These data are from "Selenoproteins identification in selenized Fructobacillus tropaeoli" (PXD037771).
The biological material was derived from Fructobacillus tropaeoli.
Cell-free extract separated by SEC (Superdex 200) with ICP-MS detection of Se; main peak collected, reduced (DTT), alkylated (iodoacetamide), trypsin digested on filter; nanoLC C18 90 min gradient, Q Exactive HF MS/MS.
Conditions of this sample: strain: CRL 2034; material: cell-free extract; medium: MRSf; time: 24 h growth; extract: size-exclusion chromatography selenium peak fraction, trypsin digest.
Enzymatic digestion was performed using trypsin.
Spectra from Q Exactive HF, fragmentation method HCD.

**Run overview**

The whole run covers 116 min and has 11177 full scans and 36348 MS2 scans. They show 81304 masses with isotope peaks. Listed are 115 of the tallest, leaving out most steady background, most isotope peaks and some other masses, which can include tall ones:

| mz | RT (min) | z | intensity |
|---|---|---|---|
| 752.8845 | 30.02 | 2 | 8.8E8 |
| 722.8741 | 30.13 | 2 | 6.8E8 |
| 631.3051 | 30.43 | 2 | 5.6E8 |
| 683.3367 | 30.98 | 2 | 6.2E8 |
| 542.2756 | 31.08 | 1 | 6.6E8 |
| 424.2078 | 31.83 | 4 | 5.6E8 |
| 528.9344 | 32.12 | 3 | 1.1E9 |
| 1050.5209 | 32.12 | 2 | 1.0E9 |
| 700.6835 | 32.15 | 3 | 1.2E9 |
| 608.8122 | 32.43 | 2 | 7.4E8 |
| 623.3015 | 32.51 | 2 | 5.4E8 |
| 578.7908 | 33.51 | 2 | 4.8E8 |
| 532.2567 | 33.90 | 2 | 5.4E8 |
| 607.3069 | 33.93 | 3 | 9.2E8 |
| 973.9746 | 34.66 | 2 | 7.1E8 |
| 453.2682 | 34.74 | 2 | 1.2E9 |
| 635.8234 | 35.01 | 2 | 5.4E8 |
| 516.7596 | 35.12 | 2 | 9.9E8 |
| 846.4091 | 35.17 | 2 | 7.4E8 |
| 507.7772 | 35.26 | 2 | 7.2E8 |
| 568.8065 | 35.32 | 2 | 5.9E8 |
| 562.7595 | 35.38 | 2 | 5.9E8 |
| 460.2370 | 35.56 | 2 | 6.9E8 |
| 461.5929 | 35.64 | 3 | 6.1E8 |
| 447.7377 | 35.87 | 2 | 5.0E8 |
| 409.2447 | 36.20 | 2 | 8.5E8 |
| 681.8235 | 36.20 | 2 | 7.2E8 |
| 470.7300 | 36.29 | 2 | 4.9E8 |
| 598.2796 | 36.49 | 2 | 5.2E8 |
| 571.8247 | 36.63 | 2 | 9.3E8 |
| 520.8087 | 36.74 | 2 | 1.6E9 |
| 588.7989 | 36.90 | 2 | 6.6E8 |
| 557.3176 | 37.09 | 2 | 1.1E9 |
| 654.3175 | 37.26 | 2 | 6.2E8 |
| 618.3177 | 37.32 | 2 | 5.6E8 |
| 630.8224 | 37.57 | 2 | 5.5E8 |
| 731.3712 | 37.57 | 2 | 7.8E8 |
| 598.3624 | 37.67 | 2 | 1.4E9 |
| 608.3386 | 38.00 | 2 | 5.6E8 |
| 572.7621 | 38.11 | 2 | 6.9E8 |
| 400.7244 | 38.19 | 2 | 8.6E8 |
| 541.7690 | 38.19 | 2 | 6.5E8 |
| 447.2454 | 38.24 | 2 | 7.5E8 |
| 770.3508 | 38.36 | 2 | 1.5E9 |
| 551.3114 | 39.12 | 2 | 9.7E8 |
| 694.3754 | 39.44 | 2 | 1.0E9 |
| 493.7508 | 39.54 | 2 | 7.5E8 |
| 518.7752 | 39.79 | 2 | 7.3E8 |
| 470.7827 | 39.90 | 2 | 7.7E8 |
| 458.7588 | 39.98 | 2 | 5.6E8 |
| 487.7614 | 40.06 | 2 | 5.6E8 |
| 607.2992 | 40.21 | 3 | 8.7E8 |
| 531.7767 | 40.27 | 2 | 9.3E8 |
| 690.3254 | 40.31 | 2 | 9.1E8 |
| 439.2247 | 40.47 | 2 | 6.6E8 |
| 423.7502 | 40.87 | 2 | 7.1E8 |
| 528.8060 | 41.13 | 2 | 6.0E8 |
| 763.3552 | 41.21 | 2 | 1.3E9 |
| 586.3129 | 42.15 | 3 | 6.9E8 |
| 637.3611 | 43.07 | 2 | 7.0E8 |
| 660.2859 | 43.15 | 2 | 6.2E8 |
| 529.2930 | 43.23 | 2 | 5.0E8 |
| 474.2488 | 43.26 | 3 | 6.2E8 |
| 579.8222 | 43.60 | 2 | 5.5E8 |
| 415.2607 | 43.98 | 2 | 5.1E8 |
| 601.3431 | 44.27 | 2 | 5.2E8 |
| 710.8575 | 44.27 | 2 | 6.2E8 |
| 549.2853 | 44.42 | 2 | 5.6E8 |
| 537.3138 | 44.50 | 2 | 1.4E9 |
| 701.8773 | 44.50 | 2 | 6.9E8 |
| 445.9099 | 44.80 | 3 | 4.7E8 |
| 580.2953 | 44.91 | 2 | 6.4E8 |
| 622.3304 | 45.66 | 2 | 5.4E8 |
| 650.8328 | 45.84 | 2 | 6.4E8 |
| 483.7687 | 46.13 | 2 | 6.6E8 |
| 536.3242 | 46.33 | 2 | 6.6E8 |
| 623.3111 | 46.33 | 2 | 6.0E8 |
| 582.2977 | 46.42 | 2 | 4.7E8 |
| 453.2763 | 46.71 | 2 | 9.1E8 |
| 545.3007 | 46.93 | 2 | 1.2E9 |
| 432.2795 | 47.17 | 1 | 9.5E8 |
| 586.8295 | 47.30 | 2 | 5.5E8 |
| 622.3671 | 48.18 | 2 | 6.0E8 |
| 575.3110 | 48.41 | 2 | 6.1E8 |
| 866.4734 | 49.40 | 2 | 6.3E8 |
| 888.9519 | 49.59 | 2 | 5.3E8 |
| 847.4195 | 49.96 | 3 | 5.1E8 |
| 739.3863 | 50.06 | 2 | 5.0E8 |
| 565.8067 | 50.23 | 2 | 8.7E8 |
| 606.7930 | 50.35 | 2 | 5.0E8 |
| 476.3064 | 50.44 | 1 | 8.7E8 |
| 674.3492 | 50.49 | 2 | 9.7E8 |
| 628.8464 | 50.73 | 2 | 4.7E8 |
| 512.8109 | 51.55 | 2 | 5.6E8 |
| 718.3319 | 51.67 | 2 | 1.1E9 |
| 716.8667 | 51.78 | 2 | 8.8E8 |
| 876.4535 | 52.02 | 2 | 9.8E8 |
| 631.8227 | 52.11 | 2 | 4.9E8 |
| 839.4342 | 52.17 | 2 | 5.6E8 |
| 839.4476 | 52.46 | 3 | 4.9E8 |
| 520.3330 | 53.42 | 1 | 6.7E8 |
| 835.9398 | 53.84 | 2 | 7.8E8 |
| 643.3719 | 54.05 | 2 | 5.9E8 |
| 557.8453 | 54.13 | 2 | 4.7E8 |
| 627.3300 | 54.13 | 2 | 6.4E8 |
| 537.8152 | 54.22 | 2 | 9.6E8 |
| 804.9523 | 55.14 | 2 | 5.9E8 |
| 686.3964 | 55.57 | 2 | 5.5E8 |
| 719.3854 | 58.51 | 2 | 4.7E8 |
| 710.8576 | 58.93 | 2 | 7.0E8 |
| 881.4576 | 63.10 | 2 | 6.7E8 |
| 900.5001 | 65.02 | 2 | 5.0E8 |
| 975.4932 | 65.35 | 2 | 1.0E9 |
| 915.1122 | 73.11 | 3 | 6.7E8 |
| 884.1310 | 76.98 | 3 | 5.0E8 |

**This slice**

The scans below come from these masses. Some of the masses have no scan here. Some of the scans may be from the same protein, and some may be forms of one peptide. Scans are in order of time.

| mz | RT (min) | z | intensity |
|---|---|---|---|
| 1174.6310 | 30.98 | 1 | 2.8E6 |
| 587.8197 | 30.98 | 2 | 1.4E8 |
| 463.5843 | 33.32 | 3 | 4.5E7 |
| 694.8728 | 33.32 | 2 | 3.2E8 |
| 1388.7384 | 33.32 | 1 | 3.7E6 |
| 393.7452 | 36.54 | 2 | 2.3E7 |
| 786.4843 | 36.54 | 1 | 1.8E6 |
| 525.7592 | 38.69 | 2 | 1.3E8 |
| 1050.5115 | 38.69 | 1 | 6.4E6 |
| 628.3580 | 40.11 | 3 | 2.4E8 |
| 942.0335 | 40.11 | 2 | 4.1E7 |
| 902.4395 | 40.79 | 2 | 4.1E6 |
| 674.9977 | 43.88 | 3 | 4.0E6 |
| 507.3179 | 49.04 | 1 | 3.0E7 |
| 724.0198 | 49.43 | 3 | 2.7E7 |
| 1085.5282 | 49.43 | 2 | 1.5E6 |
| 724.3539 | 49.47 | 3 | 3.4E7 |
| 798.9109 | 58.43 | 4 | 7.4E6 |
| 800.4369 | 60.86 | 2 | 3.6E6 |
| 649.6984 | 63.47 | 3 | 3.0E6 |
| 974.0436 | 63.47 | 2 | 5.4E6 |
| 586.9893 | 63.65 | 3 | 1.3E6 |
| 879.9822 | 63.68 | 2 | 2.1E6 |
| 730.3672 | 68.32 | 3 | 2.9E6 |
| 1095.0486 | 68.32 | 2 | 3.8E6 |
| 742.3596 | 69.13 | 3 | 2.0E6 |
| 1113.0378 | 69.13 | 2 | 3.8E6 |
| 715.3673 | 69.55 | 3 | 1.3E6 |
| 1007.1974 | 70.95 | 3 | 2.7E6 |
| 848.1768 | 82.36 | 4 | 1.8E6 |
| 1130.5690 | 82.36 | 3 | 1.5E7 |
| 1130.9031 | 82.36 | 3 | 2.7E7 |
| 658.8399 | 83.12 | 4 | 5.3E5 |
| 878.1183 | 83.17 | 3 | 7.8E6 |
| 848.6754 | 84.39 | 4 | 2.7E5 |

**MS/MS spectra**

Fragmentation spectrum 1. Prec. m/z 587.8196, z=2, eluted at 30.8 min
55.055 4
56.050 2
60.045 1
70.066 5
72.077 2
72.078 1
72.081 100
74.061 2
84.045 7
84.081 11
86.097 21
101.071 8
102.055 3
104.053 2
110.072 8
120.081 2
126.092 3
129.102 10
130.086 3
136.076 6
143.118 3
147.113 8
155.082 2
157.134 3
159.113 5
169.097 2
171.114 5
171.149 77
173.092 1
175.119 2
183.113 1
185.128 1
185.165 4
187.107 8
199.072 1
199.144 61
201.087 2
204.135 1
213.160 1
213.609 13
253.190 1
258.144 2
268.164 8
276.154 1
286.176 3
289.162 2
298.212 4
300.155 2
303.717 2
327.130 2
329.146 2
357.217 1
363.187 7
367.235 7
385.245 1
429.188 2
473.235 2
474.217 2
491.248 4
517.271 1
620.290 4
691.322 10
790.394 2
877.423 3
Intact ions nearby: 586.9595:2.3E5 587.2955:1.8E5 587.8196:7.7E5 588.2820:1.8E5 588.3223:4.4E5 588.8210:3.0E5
Interpreted peaks: 147.113 is y1 | 276.154 is y2 | 363.187 is y3 | 491.248 is y4 | 620.290 is y5 | 691.322 is y6 | 790.394 is y7 | 877.423 is y8 | 199.144 is b2 | 298.212 is b3 | 385.245 is b4 | 129.102 is y1-H2O | 130.086 is y1-NH3 | 258.144 is y2-H2O | 473.235 is y4-H2O | 474.217 is y4-NH3 | 367.235 is b4-H2O | 171.149 is a2 | 143.118 is internal-VA-CO | 159.113 is internal-VS-CO | 169.097 is internal-VS-H2O | 171.114 is internal-VA | 173.092 is internal-AE-CO | 187.107 is internal-VS | 201.087 is internal-AE | 268.164 is internal-VVS-H2O | 286.176 is internal-VVS | 300.155 is internal-VAE | 329.146 is internal-AEQ | 60.045 is imm. S | 72.081 is imm. V | 84.045 is imm. E-H2O | 84.081 is imm. K-NH3 | 101.071 is imm. Q | 102.055 is imm. E
Sequence: VVVSVAEQSEK (confidence 0.99)

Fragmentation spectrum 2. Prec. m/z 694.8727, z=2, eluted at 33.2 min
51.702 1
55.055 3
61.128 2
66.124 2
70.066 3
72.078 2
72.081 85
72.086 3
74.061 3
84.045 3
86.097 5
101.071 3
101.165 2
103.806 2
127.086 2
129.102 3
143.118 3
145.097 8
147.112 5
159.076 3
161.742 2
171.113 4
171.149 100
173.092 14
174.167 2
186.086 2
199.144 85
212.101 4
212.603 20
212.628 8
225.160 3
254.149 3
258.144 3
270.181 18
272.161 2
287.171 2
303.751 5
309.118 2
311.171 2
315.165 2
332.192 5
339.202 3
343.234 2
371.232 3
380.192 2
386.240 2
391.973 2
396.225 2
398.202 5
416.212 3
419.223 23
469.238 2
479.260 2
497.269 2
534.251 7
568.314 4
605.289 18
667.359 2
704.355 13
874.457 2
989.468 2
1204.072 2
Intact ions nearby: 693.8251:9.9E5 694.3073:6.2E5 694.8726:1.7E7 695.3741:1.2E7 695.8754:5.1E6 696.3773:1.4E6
Interpreted peaks: 147.112 is y1 | 332.192 is y3 | 419.223 is y4 | 534.251 is y5 | 605.289 is y6 | 704.355 is y7 | 874.457 is y9 | 199.144 is b2 | 270.181 is b3 | 371.232 is b4 | 129.102 is y1-H2O | 258.144 is y2-NH3 | 315.165 is y3-NH3 | 497.269 is b6-H2O | 171.149 is a2 | 343.234 is a4 | 143.118 is internal-VA-CO | 145.097 is internal-AT-CO | 159.076 is internal-TG | 171.113 is internal-VA | 173.092 is internal-AT | 186.086 is internal-GQ | 254.149 is internal-VAT-H2O | 272.161 is internal-VAT | 72.081 is imm. V | 74.061 is imm. T | 84.045 is imm. Q-NH3 | 86.097 is imm. L/I | 101.071 is imm. Q
Sequence: VVATGSGLVADSGQK (confidence 0.99)

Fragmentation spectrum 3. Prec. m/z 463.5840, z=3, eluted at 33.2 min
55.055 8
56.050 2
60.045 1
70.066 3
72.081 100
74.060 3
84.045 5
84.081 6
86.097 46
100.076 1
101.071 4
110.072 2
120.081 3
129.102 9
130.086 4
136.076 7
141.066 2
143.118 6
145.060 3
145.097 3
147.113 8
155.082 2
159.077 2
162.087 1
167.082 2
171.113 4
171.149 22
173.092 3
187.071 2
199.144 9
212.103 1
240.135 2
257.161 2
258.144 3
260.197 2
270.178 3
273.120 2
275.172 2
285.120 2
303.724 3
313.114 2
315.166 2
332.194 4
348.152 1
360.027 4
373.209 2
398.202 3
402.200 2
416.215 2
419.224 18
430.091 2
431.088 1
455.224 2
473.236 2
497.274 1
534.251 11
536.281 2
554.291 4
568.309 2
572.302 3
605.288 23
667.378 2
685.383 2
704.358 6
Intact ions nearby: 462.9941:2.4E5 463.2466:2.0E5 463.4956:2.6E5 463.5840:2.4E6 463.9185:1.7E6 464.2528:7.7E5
Same neutral mass as scan 2, in a different charge state and at about the same time. Shared peaks include that scan's b2, b3, y1, y3, y4, y5, y6 and y7.
Interpreted peaks: 147.113 is y1 | 74.060 is y1²⁺ | 275.172 is y2 | 332.194 is y3 | 419.224 is y4 | 534.251 is y5 | 605.288 is y6 | 704.358 is y7 | 199.144 is b2 | 270.178 is b3 | 572.302 is b7 | 685.383 is b8 | 129.102 is y1-H2O | 130.086 is y1-NH3 | 257.161 is y2-H2O | 258.144 is y2-NH3 | 315.166 is y3-NH3 | 402.200 is y4-NH3 | 497.274 is b6-H2O | 554.291 is b7-H2O | 667.378 is b8-H2O | 171.149 is a2 | 141.066 is internal-TG-H2O | 143.118 is internal-VA-CO | 145.060 is internal-GS | 145.097 is internal-AT-CO | 155.082 is internal-AT-H2O | 159.077 is internal-TG | 171.113 is internal-VA | 173.092 is internal-AT | 187.071 is internal-AD | 273.120 is internal-SGQ | 60.045 is imm. S | 72.081 is imm. V | 84.045 is imm. Q-NH3 | 84.081 is imm. K-NH3 | 86.097 is imm. L/I | 101.071 is imm. Q
Sequence: VVATGSGLVADSGQK (confidence 0.99)

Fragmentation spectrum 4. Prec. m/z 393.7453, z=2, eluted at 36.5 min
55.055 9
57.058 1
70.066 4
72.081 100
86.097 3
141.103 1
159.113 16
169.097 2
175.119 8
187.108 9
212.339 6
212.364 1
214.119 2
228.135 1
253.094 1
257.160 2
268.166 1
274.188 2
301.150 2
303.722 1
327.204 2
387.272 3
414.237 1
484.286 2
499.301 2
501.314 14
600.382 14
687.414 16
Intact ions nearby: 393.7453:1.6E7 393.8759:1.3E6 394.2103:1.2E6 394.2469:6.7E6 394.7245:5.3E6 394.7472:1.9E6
Interpreted peaks: 175.119 is y1 | 274.188 is y2 | 387.272 is y3 | 501.314 is y4 | 600.382 is y5 | 687.414 is y6 | 187.108 is b2 | 257.160 is y2-NH3 | 484.286 is y4-NH3 | 169.097 is b2-H2O | 268.166 is b3-H2O | 159.113 is a2 | 214.119 is internal-VN | 228.135 is internal-NL | 301.150 is internal-SVN | 327.204 is internal-VNL | 414.237 is internal-SVNL | 72.081 is imm. V | 86.097 is imm. L/I
Sequence: VSVNLVR (confidence 0.99)

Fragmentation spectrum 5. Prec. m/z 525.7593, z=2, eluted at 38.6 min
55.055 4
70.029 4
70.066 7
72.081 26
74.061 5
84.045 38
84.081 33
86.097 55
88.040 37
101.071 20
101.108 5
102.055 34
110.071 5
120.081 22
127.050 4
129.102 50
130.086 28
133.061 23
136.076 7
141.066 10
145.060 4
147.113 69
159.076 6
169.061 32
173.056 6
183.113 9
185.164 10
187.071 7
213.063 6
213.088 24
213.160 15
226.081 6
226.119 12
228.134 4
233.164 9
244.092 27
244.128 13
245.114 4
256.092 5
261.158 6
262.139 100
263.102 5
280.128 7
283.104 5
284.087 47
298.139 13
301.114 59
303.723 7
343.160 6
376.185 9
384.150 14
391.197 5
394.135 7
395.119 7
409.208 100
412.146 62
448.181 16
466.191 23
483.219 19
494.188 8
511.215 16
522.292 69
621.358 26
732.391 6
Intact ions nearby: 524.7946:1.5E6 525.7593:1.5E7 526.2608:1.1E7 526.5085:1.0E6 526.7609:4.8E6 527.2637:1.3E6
Interpreted peaks: 147.113 is y1 | 262.139 is y2 | 409.208 is y3 | 522.292 is y4 | 621.358 is y5 | 187.071 is b2 | 129.102 is y1-H2O | 130.086 is y1-NH3 | 244.128 is y2-H2O | 245.114 is y2-NH3 | 391.197 is y3-H2O | 732.391 is y6-NH3 | 169.061 is b2-H2O | 284.087 is b3-H2O | 412.146 is b4-H2O | 511.215 is b5-H2O | 102.055 is a1 | 159.076 is a2 | 145.060 is internal-GD-CO | 173.056 is internal-GD | 185.164 is internal-VL-CO | 213.160 is internal-VL | 228.134 is internal-QV | 233.164 is internal-LF-CO | 244.092 is internal-DQ | 261.158 is internal-LF | 263.102 is internal-FD | 301.114 is internal-GDQ | 343.160 is internal-DQV | 376.185 is internal-LFD | 72.081 is imm. V | 84.045 is imm. E-H2O | 84.081 is imm. K-NH3 | 86.097 is imm. L/I | 88.040 is imm. D | 101.071 is imm. Q | 101.108 is imm. K | 120.081 is imm. F
Sequence: EGDQVLFDK (confidence 0.99)

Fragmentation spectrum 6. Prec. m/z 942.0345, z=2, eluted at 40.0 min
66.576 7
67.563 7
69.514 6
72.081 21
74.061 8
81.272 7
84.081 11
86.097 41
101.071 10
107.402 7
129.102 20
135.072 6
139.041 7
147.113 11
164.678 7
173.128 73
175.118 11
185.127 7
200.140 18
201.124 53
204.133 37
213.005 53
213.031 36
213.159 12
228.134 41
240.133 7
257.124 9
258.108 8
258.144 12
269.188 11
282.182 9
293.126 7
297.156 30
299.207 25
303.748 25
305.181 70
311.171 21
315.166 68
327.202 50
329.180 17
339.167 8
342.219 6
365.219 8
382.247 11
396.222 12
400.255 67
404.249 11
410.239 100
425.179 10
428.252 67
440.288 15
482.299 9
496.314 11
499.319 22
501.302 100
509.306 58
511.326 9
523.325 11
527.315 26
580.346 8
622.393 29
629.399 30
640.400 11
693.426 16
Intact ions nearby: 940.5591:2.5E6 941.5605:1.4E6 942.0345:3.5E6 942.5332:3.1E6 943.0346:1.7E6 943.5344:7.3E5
Interpreted peaks: 147.113 is y1 | 204.133 is y2 | 305.181 is y3 | 404.249 is y4 | 501.302 is y5 | 629.399 is y6 | 201.124 is b2 | 258.144 is b3 | 315.166 is b4 | 428.252 is b5 | 527.315 is b6 | 640.400 is b7 | 129.102 is y1-H2O | 240.133 is b3-H2O | 297.156 is b4-H2O | 410.239 is b5-H2O | 509.306 is b6-H2O | 622.393 is b7-H2O | 693.426 is b8-H2O | 74.061 is a1 | 173.128 is a2 | 400.255 is a5 | 499.319 is a6 | 185.127 is internal-LA | 213.159 is internal-IV | 228.134 is internal-GGI | 257.124 is internal-AAN | 258.108 is internal-QE | 327.202 is internal-VGGI | 72.081 is imm. V | 84.081 is imm. K-NH3 | 86.097 is imm. L/I | 101.071 is imm. Q
Sequence: TVGGIVLAANTQEKPVTGK (confidence 0.99)

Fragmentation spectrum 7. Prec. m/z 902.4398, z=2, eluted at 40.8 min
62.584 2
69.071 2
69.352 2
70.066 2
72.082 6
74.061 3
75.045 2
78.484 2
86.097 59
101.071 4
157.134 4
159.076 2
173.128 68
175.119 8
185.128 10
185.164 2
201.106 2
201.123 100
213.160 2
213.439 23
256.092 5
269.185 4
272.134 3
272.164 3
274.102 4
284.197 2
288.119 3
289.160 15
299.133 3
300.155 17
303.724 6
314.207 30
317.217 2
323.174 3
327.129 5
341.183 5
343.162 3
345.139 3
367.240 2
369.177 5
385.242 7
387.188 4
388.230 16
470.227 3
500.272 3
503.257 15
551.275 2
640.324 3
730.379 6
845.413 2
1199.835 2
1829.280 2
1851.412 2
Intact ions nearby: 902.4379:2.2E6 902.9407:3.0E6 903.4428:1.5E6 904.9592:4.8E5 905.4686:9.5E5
Interpreted peaks: 175.119 is y1 | 289.160 is y2 | 388.230 is y3 | 503.257 is y4 | 730.379 is y6 | 845.413 is y7 | 201.123 is b2 | 314.207 is b3 | 385.242 is b4 | 500.272 is b5 | 272.134 is y2-NH3 | 640.324 is b7-H2O | 74.061 is a1 | 173.128 is a2 | 157.134 is internal-IA-CO | 159.076 is internal-SA | 185.128 is internal-IA | 185.164 is internal-VI-CO | 213.160 is internal-VI | 256.092 is internal-ADS-H2O | 274.102 is internal-ADS | 284.197 is internal-VIA | 288.119 is internal-SAE | 300.155 is internal-IAD | 343.162 is internal-DNI | 345.139 is internal-ADSA | 387.188 is internal-IADS | 72.082 is imm. V | 86.097 is imm. L/I
Sequence: TVIADSAETADNIDVNR (confidence 0.99)

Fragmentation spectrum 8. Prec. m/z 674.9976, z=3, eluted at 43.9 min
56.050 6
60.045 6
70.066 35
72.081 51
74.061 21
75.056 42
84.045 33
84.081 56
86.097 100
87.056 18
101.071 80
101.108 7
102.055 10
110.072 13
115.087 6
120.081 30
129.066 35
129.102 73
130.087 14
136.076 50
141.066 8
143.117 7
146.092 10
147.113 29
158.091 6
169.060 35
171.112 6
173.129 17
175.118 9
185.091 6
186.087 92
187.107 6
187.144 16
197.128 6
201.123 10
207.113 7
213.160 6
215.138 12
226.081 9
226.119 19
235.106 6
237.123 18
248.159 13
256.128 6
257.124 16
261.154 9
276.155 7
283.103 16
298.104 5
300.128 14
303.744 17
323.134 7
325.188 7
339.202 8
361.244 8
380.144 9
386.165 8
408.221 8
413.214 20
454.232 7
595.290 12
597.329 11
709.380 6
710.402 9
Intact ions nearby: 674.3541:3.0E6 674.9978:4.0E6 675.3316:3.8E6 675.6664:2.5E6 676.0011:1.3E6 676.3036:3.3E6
Interpreted peaks: 147.113 is y1 | 74.061 is y1²⁺ | 276.155 is y2 | 413.214 is y3 | 207.113 is y3²⁺ | 597.329 is y5 | 129.066 is b2 | 257.124 is b3 | 386.165 is b4 | 129.102 is y1-H2O | 130.087 is y1-NH3 | 101.071 is a2 | 380.144 is internal-TYD | 60.045 is imm. S | 84.045 is imm. E-H2O | 84.081 is imm. K-NH3 | 86.097 is imm. L/I | 101.108 is imm. K | 102.055 is imm. E | 110.072 is imm. H | 136.076 is imm. Y
Sequence: AGQELTYDGQSYLALHEK (confidence 0.60)

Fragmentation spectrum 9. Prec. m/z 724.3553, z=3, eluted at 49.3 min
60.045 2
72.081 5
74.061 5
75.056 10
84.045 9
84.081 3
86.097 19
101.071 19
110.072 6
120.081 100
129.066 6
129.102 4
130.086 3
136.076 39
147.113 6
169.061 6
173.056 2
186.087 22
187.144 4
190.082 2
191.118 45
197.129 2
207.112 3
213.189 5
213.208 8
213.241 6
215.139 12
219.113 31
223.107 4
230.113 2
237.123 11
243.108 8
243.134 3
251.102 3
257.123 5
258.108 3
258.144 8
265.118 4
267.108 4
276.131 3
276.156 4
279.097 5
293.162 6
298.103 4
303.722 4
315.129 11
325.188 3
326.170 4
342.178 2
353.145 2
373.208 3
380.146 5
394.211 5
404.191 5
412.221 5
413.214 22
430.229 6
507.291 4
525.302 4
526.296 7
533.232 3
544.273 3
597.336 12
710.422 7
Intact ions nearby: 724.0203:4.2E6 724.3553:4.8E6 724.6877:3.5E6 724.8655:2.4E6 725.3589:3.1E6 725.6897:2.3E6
Interpreted peaks: 147.113 is y1 | 74.061 is y1²⁺ | 276.156 is y2 | 413.214 is y3 | 207.112 is y3²⁺ | 526.296 is y4 | 597.336 is y5 | 710.422 is y6 | 219.113 is b2 | 276.131 is b3 | 404.191 is b4 | 533.232 is b5 | 129.102 is y1-H2O | 130.086 is y1-NH3 | 258.144 is y2-H2O | 191.118 is a2 | 129.066 is internal-AG | 173.056 is internal-DG | 186.087 is internal-GQ | 187.144 is internal-LT-CO | 197.129 is internal-LT-H2O | 215.139 is internal-LT | 223.107 is internal-SY-CO | 230.113 is internal-QE-CO | 237.123 is internal-TY-CO | 243.134 is internal-EL | 251.102 is internal-SY | 257.123 is internal-AGQ | 258.108 is internal-QE | 265.118 is internal-TY | 267.108 is internal-HE | 279.097 is internal-YD | 315.129 is internal-GQE | 380.146 is internal-TYD | 60.045 is imm. S | 84.045 is imm. E-H2O | 84.081 is imm. K-NH3 | 86.097 is imm. L/I | 101.071 is imm. Q | 110.072 is imm. H | 120.081 is imm. F | 136.076 is imm. Y
Sequence: FAGQELTYDGQSYLALHEK isolated at M+1 (confidence 0.99)

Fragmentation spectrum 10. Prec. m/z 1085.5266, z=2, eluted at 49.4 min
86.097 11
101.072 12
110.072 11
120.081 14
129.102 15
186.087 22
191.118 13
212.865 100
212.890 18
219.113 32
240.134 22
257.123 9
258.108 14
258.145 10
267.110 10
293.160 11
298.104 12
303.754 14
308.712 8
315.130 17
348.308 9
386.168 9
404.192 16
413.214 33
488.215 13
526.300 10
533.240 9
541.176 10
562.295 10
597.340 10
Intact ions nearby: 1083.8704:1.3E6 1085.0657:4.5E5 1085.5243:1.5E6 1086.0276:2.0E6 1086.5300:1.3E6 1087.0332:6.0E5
Interpreted peaks: 413.214 is y3 | 526.300 is y4 | 597.340 is y5 | 219.113 is b2 | 404.192 is b4 | 533.240 is b5 | 129.102 is y1-H2O | 258.145 is y2-H2O | 191.118 is a2 | 257.123 is internal-AGQ | 315.130 is internal-GQE | 386.168 is internal-AGQE | 86.097 is imm. L/I | 101.072 is imm. Q | 110.072 is imm. H | 120.081 is imm. F
Sequence: FAGQELTYDGQSYLALHEK (confidence 0.90)

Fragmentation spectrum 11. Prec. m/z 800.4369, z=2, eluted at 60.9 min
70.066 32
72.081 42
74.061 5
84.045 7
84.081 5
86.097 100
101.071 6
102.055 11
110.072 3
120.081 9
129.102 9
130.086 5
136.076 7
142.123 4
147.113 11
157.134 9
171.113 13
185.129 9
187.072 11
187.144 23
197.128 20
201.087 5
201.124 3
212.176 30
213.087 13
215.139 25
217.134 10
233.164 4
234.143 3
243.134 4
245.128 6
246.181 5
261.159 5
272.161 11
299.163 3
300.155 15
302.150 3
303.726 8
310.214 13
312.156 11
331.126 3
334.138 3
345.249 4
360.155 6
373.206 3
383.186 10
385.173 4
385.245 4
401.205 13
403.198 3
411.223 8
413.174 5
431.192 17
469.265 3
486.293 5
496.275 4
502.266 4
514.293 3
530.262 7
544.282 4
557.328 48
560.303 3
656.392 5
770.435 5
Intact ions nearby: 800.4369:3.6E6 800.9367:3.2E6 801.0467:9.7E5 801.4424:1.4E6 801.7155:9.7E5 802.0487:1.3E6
Interpreted peaks: 147.113 is y1 | 246.181 is y2 | 345.249 is y3 | 557.328 is y5 | 656.392 is y6 | 215.139 is b2 | 385.245 is b4 | 514.293 is b5 | 129.102 is y1-H2O | 130.086 is y1-NH3 | 197.128 is b2-H2O | 310.214 is b3-H2O | 496.275 is b5-H2O | 187.144 is a2 | 486.293 is a5 | 171.113 is internal-LG | 187.072 is internal-GE | 213.087 is internal-PD | 272.161 is internal-TLG | 300.155 is internal-LGE | 312.156 is internal-VPD | 334.138 is internal-DFA | 360.155 is internal-PDF | 401.205 is internal-TLGE | 411.223 is internal-VPDV | 431.192 is internal-PDFA | 530.262 is internal-PDFAV | 70.066 is imm. P | 72.081 is imm. V | 74.061 is imm. T | 84.045 is imm. E-H2O | 84.081 is imm. K-NH3 | 86.097 is imm. L/I | 102.055 is imm. E | 120.081 is imm. F
Sequence: LTLGEPDFAVPDVVK (confidence 0.99)

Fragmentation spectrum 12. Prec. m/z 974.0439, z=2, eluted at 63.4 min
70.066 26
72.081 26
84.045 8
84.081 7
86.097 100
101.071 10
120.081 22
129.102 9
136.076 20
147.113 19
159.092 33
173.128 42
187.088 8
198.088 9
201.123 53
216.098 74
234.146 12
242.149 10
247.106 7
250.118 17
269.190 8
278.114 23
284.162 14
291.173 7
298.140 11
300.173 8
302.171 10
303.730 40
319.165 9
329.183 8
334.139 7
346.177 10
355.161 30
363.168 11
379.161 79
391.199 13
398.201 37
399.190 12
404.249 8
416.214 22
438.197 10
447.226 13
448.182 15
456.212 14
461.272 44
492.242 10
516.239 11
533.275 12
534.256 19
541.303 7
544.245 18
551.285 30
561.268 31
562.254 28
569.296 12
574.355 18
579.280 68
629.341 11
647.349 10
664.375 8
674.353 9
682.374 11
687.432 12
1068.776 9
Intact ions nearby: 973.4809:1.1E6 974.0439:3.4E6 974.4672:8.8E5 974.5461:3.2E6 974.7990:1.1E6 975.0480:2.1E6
Interpreted peaks: 147.113 is y1 | 234.146 is y2 | 404.249 is y4 | 461.272 is y5 | 574.355 is y6 | 201.123 is b2 | 302.171 is b3 | 416.214 is b4 | 579.280 is b5 | 129.102 is y1-H2O | 284.162 is b3-H2O | 398.201 is b4-H2O | 399.190 is b4-NH3 | 561.268 is b5-H2O | 562.254 is b5-NH3 | 674.353 is b6-H2O | 173.128 is a2 | 551.285 is a5 | 198.088 is internal-TN-H2O | 216.098 is internal-TN | 250.118 is internal-NY-CO | 278.114 is internal-NY | 329.183 is internal-ITN | 355.161 is internal-PEQ | 379.161 is internal-TNY | 391.199 is internal-NYI | 456.212 is internal-PEQT | 492.242 is internal-ITNY | 569.296 is internal-PEQTI | 682.374 is internal-PEQTIL | 70.066 is imm. P | 84.045 is imm. E-H2O | 84.081 is imm. K-NH3 | 86.097 is imm. L/I | 101.071 is imm. Q | 136.076 is imm. Y
Sequence: SITNYIPEQTILIGGLSK (confidence 0.99)

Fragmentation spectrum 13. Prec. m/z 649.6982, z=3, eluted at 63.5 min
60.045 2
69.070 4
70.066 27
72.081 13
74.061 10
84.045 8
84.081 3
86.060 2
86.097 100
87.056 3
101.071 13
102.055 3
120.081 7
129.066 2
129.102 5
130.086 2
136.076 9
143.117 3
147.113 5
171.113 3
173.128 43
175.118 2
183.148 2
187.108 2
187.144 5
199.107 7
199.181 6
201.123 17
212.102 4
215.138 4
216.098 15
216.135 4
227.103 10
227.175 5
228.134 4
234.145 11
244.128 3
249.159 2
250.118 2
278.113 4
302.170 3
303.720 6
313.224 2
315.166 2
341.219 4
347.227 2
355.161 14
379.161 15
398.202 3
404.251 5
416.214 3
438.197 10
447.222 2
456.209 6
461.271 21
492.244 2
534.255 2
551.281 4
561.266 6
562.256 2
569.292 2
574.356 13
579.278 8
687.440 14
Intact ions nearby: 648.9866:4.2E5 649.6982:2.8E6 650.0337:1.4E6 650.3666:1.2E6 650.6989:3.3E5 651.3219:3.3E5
The same neutral mass as scan 12, at another charge and at about the same time. Recurring here: scan 12's b3, b4, b5, y1, y2, y4, y5 and y6.
Interpreted peaks: 147.113 is y1 | 74.061 is y1²⁺ | 234.145 is y2 | 347.227 is y3 | 404.251 is y4 | 461.271 is y5 | 574.356 is y6 | 687.440 is y7 | 201.123 is b2 | 302.170 is b3 | 416.214 is b4 | 579.278 is b5 | 129.102 is y1-H2O | 130.086 is y1-NH3 | 216.135 is y2-H2O | 398.202 is b4-H2O | 561.266 is b5-H2O | 562.256 is b5-NH3 | 60.045 is a1 | 173.128 is a2 | 551.281 is a5 | 143.117 is internal-IG-CO | 171.113 is internal-IG | 187.144 is internal-IT-CO | 199.107 is internal-PE-CO | 199.181 is internal-IL-CO | 215.138 is internal-IT | 216.098 is internal-TN | 227.103 is internal-PE | 227.175 is internal-IL | 228.134 is internal-IGG | 250.118 is internal-NY-CO | 278.113 is internal-NY | 315.166 is internal-GGLS | 341.219 is internal-LIGG | 355.161 is internal-PEQ | 379.161 is internal-TNY | 456.209 is internal-PEQT | 492.244 is internal-ITNY | 569.292 is internal-PEQTI | 70.066 is imm. P | 84.045 is imm. E-H2O | 84.081 is imm. K-NH3 | 86.097 is imm. L/I | 87.056 is imm. N | 101.071 is imm. Q | 102.055 is imm. E | 136.076 is imm. Y
Sequence: SITNYIPEQTILIGGLSK (confidence 0.99)

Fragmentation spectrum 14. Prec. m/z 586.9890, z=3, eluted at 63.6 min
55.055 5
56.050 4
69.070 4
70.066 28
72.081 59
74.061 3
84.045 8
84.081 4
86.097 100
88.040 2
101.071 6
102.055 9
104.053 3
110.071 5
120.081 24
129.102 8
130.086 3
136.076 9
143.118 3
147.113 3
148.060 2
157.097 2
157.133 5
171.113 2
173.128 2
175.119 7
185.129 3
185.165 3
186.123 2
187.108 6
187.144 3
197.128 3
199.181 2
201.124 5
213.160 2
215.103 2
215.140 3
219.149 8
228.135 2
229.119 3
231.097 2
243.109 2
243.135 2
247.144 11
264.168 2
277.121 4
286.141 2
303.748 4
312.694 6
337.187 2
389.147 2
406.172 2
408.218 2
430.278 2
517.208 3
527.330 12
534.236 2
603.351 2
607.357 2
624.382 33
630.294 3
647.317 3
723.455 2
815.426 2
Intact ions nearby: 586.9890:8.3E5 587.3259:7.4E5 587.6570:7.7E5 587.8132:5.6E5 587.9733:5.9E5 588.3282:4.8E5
Interpreted peaks: 175.119 is y1 | 430.278 is y4 | 527.330 is y5 | 264.168 is y5²⁺ | 624.382 is y6 | 312.694 is y6²⁺ | 723.455 is y7 | 406.172 is b3 | 534.236 is b4 | 647.317 is b5 | 607.357 is y6-NH3 | 389.147 is b3-NH3 | 517.208 is b4-NH3 | 630.294 is b5-NH3 | 101.071 is a1 | 157.133 is internal-AI-CO | 185.129 is internal-AI | 185.165 is internal-IV-CO | 197.128 is internal-VP | 213.160 is internal-IV | 215.140 is internal-EI-CO | 243.109 is internal-NQ | 243.135 is internal-EI | 277.121 is internal-FE | 337.187 is internal-PPAA | 70.066 is imm. P | 72.081 is imm. V | 84.045 is imm. E-H2O | 86.097 is imm. L/I | 102.055 is imm. E | 120.081 is imm. F | 136.076 is imm. Y
Sequence: QYNQLFEIVPPAAIR (confidence 0.99)

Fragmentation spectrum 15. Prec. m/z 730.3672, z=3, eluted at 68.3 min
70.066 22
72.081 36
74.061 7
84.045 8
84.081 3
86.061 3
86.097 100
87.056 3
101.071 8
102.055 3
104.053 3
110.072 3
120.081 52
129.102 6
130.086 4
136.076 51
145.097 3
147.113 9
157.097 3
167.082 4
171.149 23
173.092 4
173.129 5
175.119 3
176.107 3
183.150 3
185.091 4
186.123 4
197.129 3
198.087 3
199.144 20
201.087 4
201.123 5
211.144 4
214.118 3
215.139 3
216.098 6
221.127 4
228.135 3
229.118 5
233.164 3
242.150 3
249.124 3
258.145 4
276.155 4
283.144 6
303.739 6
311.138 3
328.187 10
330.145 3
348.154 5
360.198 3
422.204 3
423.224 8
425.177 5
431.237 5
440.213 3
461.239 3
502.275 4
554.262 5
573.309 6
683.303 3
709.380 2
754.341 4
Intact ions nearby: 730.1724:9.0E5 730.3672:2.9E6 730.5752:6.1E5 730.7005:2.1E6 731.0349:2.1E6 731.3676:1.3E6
Interpreted peaks: 147.113 is y1 | 74.061 is y1²⁺ | 276.155 is y2 | 423.224 is y3 | 554.262 is y4 | 683.303 is y5 | 754.341 is y6 | 199.144 is b2 | 328.187 is b3 | 129.102 is y1-H2O | 130.086 is y1-NH3 | 258.145 is y2-H2O | 171.149 is a2 | 145.097 is internal-TA-CO | 157.097 is internal-PS-CO | 167.082 is internal-PS-H2O | 173.092 is internal-TA | 185.091 is internal-PS | 198.087 is internal-NT-H2O | 201.087 is internal-AE | 201.123 is internal-VE-CO | 216.098 is internal-NT | 221.127 is internal-FT-CO | 228.135 is internal-IN | 229.118 is internal-VE | 249.124 is internal-FT | 330.145 is internal-PSY-H2O | 348.154 is internal-PSY | 461.239 is internal-PSYL | 70.066 is imm. P | 72.081 is imm. V | 84.045 is imm. E-H2O | 84.081 is imm. K-NH3 | 86.097 is imm. L/I | 87.056 is imm. N | 102.055 is imm. E | 104.053 is imm. M | 120.081 is imm. F | 136.076 is imm. Y
Sequence: VVEINTAPSYLFTAEMFEK (confidence 0.90)

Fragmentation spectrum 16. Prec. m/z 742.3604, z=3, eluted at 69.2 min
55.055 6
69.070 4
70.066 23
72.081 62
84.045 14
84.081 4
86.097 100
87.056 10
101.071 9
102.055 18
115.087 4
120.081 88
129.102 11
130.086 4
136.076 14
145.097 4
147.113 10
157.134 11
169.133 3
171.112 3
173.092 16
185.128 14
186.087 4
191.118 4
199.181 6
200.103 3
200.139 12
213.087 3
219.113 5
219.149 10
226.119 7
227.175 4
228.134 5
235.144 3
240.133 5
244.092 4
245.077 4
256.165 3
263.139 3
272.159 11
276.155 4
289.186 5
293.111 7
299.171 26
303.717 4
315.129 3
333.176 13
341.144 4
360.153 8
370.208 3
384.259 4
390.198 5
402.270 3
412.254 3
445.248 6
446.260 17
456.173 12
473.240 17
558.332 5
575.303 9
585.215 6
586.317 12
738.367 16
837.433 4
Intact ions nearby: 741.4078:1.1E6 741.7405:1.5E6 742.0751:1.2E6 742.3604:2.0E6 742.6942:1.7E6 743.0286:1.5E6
Interpreted peaks: 147.113 is y1 | 276.155 is y2 | 333.176 is y3 | 446.260 is y4 | 575.303 is y5 | 738.367 is y6 | 837.433 is y7 | 473.240 is b4 | 586.317 is b5 | 129.102 is y1-H2O | 130.086 is y1-NH3 | 171.112 is internal-LG | 191.118 is internal-AF-CO | 213.087 is internal-PD | 219.113 is internal-AF | 226.119 is internal-PQ | 235.144 is internal-VY-CO | 244.092 is internal-QD | 245.077 is internal-DE | 263.139 is internal-VY | 293.111 is internal-YE | 341.144 is internal-PQD | 360.153 is internal-PDF | 456.173 is internal-PQDD | 585.215 is internal-PQDDE | 70.066 is imm. P | 72.081 is imm. V | 84.045 is imm. E-H2O | 84.081 is imm. K-NH3 | 86.097 is imm. L/I | 101.071 is imm. Q | 102.055 is imm. E | 120.081 is imm. F | 136.076 is imm. Y
Sequence: IPDFLPQDDEAFVYELGEK (confidence 0.99)

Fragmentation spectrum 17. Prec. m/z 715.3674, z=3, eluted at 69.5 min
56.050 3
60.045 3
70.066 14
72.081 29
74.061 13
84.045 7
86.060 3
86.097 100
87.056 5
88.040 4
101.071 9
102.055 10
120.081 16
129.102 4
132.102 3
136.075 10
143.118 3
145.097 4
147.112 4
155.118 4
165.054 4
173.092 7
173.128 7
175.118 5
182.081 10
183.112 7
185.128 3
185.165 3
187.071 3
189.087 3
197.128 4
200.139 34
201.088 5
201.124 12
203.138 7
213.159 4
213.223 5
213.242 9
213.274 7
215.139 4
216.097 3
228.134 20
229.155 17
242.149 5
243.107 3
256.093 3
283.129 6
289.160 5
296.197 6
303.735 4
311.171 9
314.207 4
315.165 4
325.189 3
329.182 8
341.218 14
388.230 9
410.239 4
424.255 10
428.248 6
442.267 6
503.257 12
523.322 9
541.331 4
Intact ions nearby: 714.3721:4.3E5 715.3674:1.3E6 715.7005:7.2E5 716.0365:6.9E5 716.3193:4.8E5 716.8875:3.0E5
Compared with scan 7, this peptide measures about 340.22 Da heavier. The peaks in common include scan 7's y1, y2, y3 and y4. Moved by the same mass: scan 7's b2 to 541.331 (b5 here).
Interpreted peaks: 175.118 is y1 | 289.160 is y2 | 388.230 is y3 | 503.257 is y4 | 228.134 is b2 | 341.218 is b3 | 442.267 is b4 | 541.331 is b5 | 424.255 is b4-H2O | 523.322 is b5-H2O | 87.056 is a1 | 200.139 is a2 | 145.097 is internal-TA-CO | 173.092 is internal-TA | 173.128 is internal-TV-CO | 183.112 is internal-TV-H2O | 185.128 is internal-IA | 185.165 is internal-VI-CO | 187.071 is internal-AD | 197.128 is internal-LT-H2O | 201.088 is internal-AE | 201.124 is internal-TV | 213.159 is internal-VI | 215.139 is internal-LT | 296.197 is internal-LTV-H2O | 314.207 is internal-LTV | 60.045 is imm. S | 72.081 is imm. V | 74.061 is imm. T | 84.045 is imm. E-H2O | 86.097 is imm. L/I | 88.040 is imm. D | 102.055 is imm. E
Sequence: NLLTVIADSAETADNIDVNR (confidence 0.90)

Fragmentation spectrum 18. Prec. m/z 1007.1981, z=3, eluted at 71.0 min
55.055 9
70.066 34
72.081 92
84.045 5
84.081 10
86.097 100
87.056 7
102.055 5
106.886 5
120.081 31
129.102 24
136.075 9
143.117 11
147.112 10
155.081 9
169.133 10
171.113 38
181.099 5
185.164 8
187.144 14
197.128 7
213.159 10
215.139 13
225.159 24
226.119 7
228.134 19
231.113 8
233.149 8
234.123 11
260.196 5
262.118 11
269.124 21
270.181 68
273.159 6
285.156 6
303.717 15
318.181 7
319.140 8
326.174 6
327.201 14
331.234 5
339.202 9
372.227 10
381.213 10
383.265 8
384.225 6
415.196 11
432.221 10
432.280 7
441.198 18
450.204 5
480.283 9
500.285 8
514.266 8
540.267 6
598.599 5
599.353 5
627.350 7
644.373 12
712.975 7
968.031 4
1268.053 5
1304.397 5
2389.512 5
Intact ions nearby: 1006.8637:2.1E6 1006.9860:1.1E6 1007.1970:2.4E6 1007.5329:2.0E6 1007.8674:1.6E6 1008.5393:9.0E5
Interpreted peaks: 147.112 is y1 | 260.196 is y2 | 331.234 is y3 | 432.280 is y4 | 171.113 is b2 | 270.181 is b3 | 383.265 is b4 | 644.373 is b6 | 129.102 is y1-H2O | 480.283 is b5-NH3 | 627.350 is b6-NH3 | 143.117 is a2 | 155.081 is internal-PG | 185.164 is internal-LV-CO | 213.159 is internal-LV | 228.134 is internal-LN | 234.123 is internal-NF-CO | 262.118 is internal-NF | 269.124 is internal-PGN | 327.201 is internal-VLN | 70.066 is imm. P | 72.081 is imm. V | 84.045 is imm. E-H2O | 84.081 is imm. K-NH3 | 86.097 is imm. L/I | 87.056 is imm. N | 102.055 is imm. E | 120.081 is imm. F | 136.075 is imm. Y
Sequence: GLVLNFPGNPTGVTYDEEELKELATAIK isolated at M+1 (confidence 0.90)

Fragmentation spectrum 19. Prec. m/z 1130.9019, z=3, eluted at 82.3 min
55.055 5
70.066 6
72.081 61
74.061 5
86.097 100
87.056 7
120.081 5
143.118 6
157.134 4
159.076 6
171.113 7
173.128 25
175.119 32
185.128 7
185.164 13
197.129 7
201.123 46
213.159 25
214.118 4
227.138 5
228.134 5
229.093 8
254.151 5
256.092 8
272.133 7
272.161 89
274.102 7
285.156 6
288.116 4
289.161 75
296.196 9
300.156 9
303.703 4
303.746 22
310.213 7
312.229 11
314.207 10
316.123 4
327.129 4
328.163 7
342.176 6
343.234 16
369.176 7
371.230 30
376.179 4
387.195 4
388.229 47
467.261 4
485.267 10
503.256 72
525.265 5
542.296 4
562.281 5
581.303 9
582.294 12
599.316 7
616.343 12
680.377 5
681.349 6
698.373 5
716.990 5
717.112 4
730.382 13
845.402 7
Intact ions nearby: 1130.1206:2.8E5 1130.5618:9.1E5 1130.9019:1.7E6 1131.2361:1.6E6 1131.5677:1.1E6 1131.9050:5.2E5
Interpreted peaks: 175.119 is y1 | 289.161 is y2 | 388.229 is y3 | 503.256 is y4 | 616.343 is y5 | 730.382 is y6 | 845.402 is y7 | 201.123 is b2 | 272.161 is b3 | 371.230 is b4 | 485.267 is b5 | 542.296 is b6 | 599.316 is b7 | 698.373 is b8 | 272.133 is y2-NH3 | 300.156 is y5-NH3²⁺ | 254.151 is b3-H2O | 467.261 is b5-H2O | 525.265 is b6-NH3 | 581.303 is b7-H2O | 582.294 is b7-NH3 | 680.377 is b8-H2O | 681.349 is b8-NH3 | 173.128 is a2 | 343.234 is a4 | 143.118 is internal-AV-CO | 157.134 is internal-LA-CO | 159.076 is internal-SA | 171.113 is internal-AV | 185.128 is internal-LA | 185.164 is internal-VI-CO | 213.159 is internal-VI | 214.118 is internal-VN | 228.134 is internal-NL | 229.093 is internal-NN | 256.092 is internal-ADS-H2O | 274.102 is internal-ADS | 285.156 is internal-AVN | 288.116 is internal-SAE | 296.196 is internal-LTV-H2O | 314.207 is internal-LTV | 316.123 is internal-SNN | 328.163 is internal-VNGG | 342.176 is internal-NNL | 72.081 is imm. V | 74.061 is imm. T | 86.097 is imm. L/I | 87.056 is imm. N | 120.081 is imm. F
Sequence: SLAVNGGVAEFSNNLLTVIADSAETADNIDVNR isolated at M+1 (confidence 0.85)

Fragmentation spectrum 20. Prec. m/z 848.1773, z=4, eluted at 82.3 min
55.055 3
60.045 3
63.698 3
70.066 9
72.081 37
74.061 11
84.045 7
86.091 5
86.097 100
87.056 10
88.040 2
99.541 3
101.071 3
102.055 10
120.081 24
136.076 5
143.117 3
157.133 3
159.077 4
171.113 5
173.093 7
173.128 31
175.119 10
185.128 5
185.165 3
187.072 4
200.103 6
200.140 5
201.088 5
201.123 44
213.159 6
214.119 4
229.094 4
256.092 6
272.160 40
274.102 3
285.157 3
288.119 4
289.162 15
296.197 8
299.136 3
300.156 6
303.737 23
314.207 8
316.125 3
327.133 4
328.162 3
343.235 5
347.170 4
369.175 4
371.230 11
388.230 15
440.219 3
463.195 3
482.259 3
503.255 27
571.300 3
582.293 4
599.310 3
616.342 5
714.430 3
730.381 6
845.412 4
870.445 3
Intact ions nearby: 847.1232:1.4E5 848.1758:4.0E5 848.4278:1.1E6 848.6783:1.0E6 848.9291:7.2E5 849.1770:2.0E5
Compared with scan 17, the neutral mass is about 1245.60 Da heavier. The peaks in common include scan 17's y1, y2, y3 and y4.
Interpreted peaks: 175.119 is y1 | 289.162 is y2 | 388.230 is y3 | 503.255 is y4 | 616.342 is y5 | 730.381 is y6 | 845.412 is y7 | 201.123 is b2 | 272.160 is b3 | 371.230 is b4 | 599.310 is b7 | 582.293 is b7-NH3 | 60.045 is a1 | 173.128 is a2 | 343.235 is a4 | 143.117 is internal-AV-CO | 157.133 is internal-LA-CO | 159.077 is internal-SA | 171.113 is internal-AV | 173.093 is internal-TA | 185.128 is internal-LA | 185.165 is internal-VI-CO | 187.072 is internal-AD | 201.088 is internal-AE | 213.159 is internal-VI | 214.119 is internal-VN | 229.094 is internal-NN | 256.092 is internal-ADS-H2O | 274.102 is internal-ADS | 285.157 is internal-AVN | 288.119 is internal-SAE | 296.197 is internal-LTV-H2O | 300.156 is internal-VAE | 314.207 is internal-LTV | 316.125 is internal-SNN | 328.162 is internal-VNGG | 463.195 is internal-FSNN | 72.081 is imm. V | 74.061 is imm. T | 84.045 is imm. E-H2O | 86.097 is imm. L/I | 87.056 is imm. N | 88.040 is imm. D | 102.055 is imm. E | 120.081 is imm. F
Sequence: SLAVNGGVAEFSNNLLTVIADSAETADNIDVNR (confidence 0.90)

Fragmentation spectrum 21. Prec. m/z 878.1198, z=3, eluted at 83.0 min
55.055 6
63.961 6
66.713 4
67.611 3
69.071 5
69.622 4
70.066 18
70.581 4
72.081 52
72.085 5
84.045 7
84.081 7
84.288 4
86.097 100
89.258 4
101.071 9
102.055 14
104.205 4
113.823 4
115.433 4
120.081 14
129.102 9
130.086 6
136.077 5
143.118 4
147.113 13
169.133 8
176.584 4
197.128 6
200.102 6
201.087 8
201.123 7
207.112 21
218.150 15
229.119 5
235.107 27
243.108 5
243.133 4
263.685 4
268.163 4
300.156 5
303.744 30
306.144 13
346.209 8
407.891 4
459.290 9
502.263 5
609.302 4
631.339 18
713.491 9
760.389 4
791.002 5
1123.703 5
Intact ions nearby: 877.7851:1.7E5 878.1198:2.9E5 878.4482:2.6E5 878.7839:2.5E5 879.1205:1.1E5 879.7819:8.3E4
Interpreted peaks: 147.113 is y1 | 218.150 is y2 | 346.209 is y3 | 459.290 is y4 | 631.339 is y6 | 760.389 is y7 | 235.107 is b2 | 306.144 is b3 | 502.263 is b5 | 129.102 is y1-H2O | 130.086 is y1-NH3 | 201.123 is y2-NH3 | 207.112 is a2 | 169.133 is internal-PV-CO | 197.128 is internal-PV | 200.102 is internal-QA | 201.087 is internal-AE | 229.119 is internal-EV | 243.108 is internal-NQ | 243.133 is internal-IE | 268.163 is internal-APV | 300.156 is internal-EVA | 70.066 is imm. P | 72.081 is imm. V | 84.045 is imm. E-H2O | 84.081 is imm. K-NH3 | 86.097 is imm. L/I | 101.071 is imm. Q | 102.055 is imm. E | 120.081 is imm. F
Sequence: SFAPVMSAINQAIEVAELEGDLQAK isolated at M+1 (confidence 0.90)

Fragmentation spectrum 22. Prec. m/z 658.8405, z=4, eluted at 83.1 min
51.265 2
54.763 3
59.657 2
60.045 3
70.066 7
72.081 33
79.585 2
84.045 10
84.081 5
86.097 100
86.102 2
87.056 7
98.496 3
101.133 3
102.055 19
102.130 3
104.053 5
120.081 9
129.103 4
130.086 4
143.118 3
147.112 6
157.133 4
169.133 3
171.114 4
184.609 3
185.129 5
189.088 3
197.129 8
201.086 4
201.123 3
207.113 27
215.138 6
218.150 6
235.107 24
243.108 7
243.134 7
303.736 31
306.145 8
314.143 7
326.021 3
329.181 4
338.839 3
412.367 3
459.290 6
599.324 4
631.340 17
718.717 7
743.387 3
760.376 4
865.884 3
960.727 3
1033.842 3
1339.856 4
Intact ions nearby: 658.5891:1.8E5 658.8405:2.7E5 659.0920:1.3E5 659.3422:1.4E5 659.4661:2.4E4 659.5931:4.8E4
Interpreted peaks: 147.112 is y1 | 218.150 is y2 | 459.290 is y4 | 631.340 is y6 | 760.376 is y7 | 743.387 is y14²⁺ | 235.107 is b2 | 306.145 is b3 | 129.103 is y1-H2O | 130.086 is y1-NH3 | 201.123 is y2-NH3 | 329.181 is y3-NH3 | 60.045 is a1 | 207.113 is a2 | 143.118 is internal-VA-CO | 157.133 is internal-AI-CO | 169.133 is internal-PV-CO | 171.114 is internal-VA | 185.129 is internal-AI | 197.129 is internal-PV | 201.086 is internal-AE | 215.138 is internal-IE-CO | 243.108 is internal-NQ | 243.134 is internal-IE | 314.143 is internal-NQA | 599.324 is internal-PVMSAI | 70.066 is imm. P | 72.081 is imm. V | 84.045 is imm. E-H2O | 84.081 is imm. K-NH3 | 86.097 is imm. L/I | 87.056 is imm. N | 102.055 is imm. E | 104.053 is imm. M | 120.081 is imm. F
Sequence: SFAPVMSAINQAIEVAELEGDLQAK isolated at M+1 (confidence 0.90)

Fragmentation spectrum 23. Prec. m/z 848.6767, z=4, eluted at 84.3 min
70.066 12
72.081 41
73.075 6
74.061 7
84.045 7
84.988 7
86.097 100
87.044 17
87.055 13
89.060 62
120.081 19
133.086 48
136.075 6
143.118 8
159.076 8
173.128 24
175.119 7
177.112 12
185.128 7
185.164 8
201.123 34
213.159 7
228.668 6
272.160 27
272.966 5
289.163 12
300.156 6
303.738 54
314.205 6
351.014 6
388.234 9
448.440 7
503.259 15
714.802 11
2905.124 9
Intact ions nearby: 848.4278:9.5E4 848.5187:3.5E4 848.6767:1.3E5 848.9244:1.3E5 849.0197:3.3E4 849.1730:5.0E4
Interpreted peaks: 175.119 is y1 | 289.163 is y2 | 388.234 is y3 | 503.259 is y4 | 201.123 is b2 | 272.160 is b3 | 173.128 is a2 | 159.076 is internal-SA | 185.128 is internal-LA | 185.164 is internal-VI-CO | 213.159 is internal-VI | 300.156 is internal-VAE | 72.081 is imm. V | 74.061 is imm. T | 84.045 is imm. E-H2O | 86.097 is imm. L/I | 87.055 is imm. N | 120.081 is imm. F
Sequence: SLAVNGGVAEFSNNLLTVIADSAETADNIDVNR isolated at M+2 (confidence 0.40) / SLAVN[Deamidated]GGVAEFSNNLLTVIADSAETADNIDVNR isolated at M+1 (confidence 0.10)
A deamidated peptide is hard to tell from a heavier isotope of the unmodified one.

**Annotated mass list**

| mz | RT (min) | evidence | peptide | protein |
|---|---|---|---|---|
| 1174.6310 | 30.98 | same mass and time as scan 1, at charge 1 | VVVSVAEQSEK | groES |
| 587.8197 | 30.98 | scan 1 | VVVSVAEQSEK | groES |
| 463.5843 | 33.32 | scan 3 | VVATGSGLVADSGQK | groES |
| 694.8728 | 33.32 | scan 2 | VVATGSGLVADSGQK | groES |
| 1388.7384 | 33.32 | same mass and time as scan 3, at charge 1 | VVATGSGLVADSGQK | groES |
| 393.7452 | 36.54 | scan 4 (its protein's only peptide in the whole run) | VSVNLVR | Uncharacterized protein (A0A3F3HGU3) (rests on one peptide) |
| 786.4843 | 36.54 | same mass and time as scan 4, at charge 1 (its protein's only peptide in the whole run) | VSVNLVR | Uncharacterized protein (A0A3F3HGU3) (rests on one peptide) |
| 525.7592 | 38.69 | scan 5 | EGDQVLFDK | groES |
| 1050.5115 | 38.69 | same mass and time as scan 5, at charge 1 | EGDQVLFDK | groES |
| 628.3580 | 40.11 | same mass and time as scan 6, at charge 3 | TVGGIVLAANTQEKPVTGK | groES |
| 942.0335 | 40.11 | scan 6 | TVGGIVLAANTQEKPVTGK | groES |
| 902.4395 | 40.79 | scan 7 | TVIADSAETADNIDVNR | atpC |
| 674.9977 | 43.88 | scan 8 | AGQELTYDGQSYLALHEK (uncertain) | groES, if the peptide is right |
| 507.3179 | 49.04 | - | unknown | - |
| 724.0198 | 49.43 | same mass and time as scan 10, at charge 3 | FAGQELTYDGQSYLALHEK | groES |
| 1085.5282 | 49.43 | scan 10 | FAGQELTYDGQSYLALHEK | groES |
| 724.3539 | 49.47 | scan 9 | FAGQELTYDGQSYLALHEK isolated at M+1 | groES |
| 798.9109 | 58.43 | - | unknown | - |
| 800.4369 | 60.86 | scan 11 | LTLGEPDFAVPDVVK | Aminotransferase (A0ABN9YJD2) |
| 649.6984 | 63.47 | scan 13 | SITNYIPEQTILIGGLSK | Aminotransferase (A0ABN9YJD2) |
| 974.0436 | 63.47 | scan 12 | SITNYIPEQTILIGGLSK | Aminotransferase (A0ABN9YJD2) |
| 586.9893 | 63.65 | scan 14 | QYNQLFEIVPPAAIR | Aminotransferase (A0ABN9YJD2) |
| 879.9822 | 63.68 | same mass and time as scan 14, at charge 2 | QYNQLFEIVPPAAIR | Aminotransferase (A0ABN9YJD2) |
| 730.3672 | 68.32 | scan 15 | VVEINTAPSYLFTAEMFEK | Aminotransferase (A0ABN9YJD2) |
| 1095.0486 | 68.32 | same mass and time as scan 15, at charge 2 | VVEINTAPSYLFTAEMFEK | Aminotransferase (A0ABN9YJD2) |
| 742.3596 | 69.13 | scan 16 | IPDFLPQDDEAFVYELGEK | Aminotransferase (A0ABN9YJD2) |
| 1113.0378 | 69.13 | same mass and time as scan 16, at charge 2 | IPDFLPQDDEAFVYELGEK | Aminotransferase (A0ABN9YJD2) |
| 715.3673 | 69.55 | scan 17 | NLLTVIADSAETADNIDVNR | atpC |
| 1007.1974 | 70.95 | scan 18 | GLVLNFPGNPTGVTYDEEELKELATAIK isolated at M+1 | Aminotransferase (A0ABN9YJD2) |
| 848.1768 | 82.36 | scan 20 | SLAVNGGVAEFSNNLLTVIADSAETADNIDVNR | atpC |
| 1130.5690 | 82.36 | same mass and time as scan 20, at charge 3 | SLAVNGGVAEFSNNLLTVIADSAETADNIDVNR | atpC |
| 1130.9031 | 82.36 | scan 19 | SLAVNGGVAEFSNNLLTVIADSAETADNIDVNR isolated at M+1 | atpC |
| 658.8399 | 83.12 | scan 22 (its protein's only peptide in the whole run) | SFAPVMSAINQAIEVAELEGDLQAK isolated at M+1 | Uncharacterized protein (A0A3F3HGU3) (rests on one peptide) |
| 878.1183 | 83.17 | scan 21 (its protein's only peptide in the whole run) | SFAPVMSAINQAIEVAELEGDLQAK isolated at M+1 | Uncharacterized protein (A0A3F3HGU3) (rests on one peptide) |
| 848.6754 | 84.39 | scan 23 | SLAVNGGVAEFSNNLLTVIADSAETADNIDVNR isolated at M+2 (only a guess) | atpC, if the peptide is right |

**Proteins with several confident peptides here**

- Scans 1, 2, 3, 5, 6, 9 and 10: 5 peptides of Co-chaperonin GroES (groES, A0A3F3H1A1). These scans cover residues 9-53 and 60-87 of its 94 residues. Scan 8 may belong here too.
- Scans 4, 21 and 22: 2 peptides of Uncharacterized protein (FTRO_0060090, A0A3F3HGU3). These scans cover residues 55-61 and 80-104 of its 135 residues.
- Scans 7, 17, 19 and 20: 3 peptides of ATP synthase epsilon chain (atpC, A0A3F3H4Q2). These scans cover residues 68-100 of its 147 residues. Scan 23 may belong here too.
- Scans 11, 12, 13, 14, 15, 16 and 18: 6 peptides of Aminotransferase (R53137_KAKDMLNK_00161, A0ABN9YJD2). These scans cover residues 11-25, 40-54, 145-163, 173-200, 223-240 and 330-348 of its 402 residues.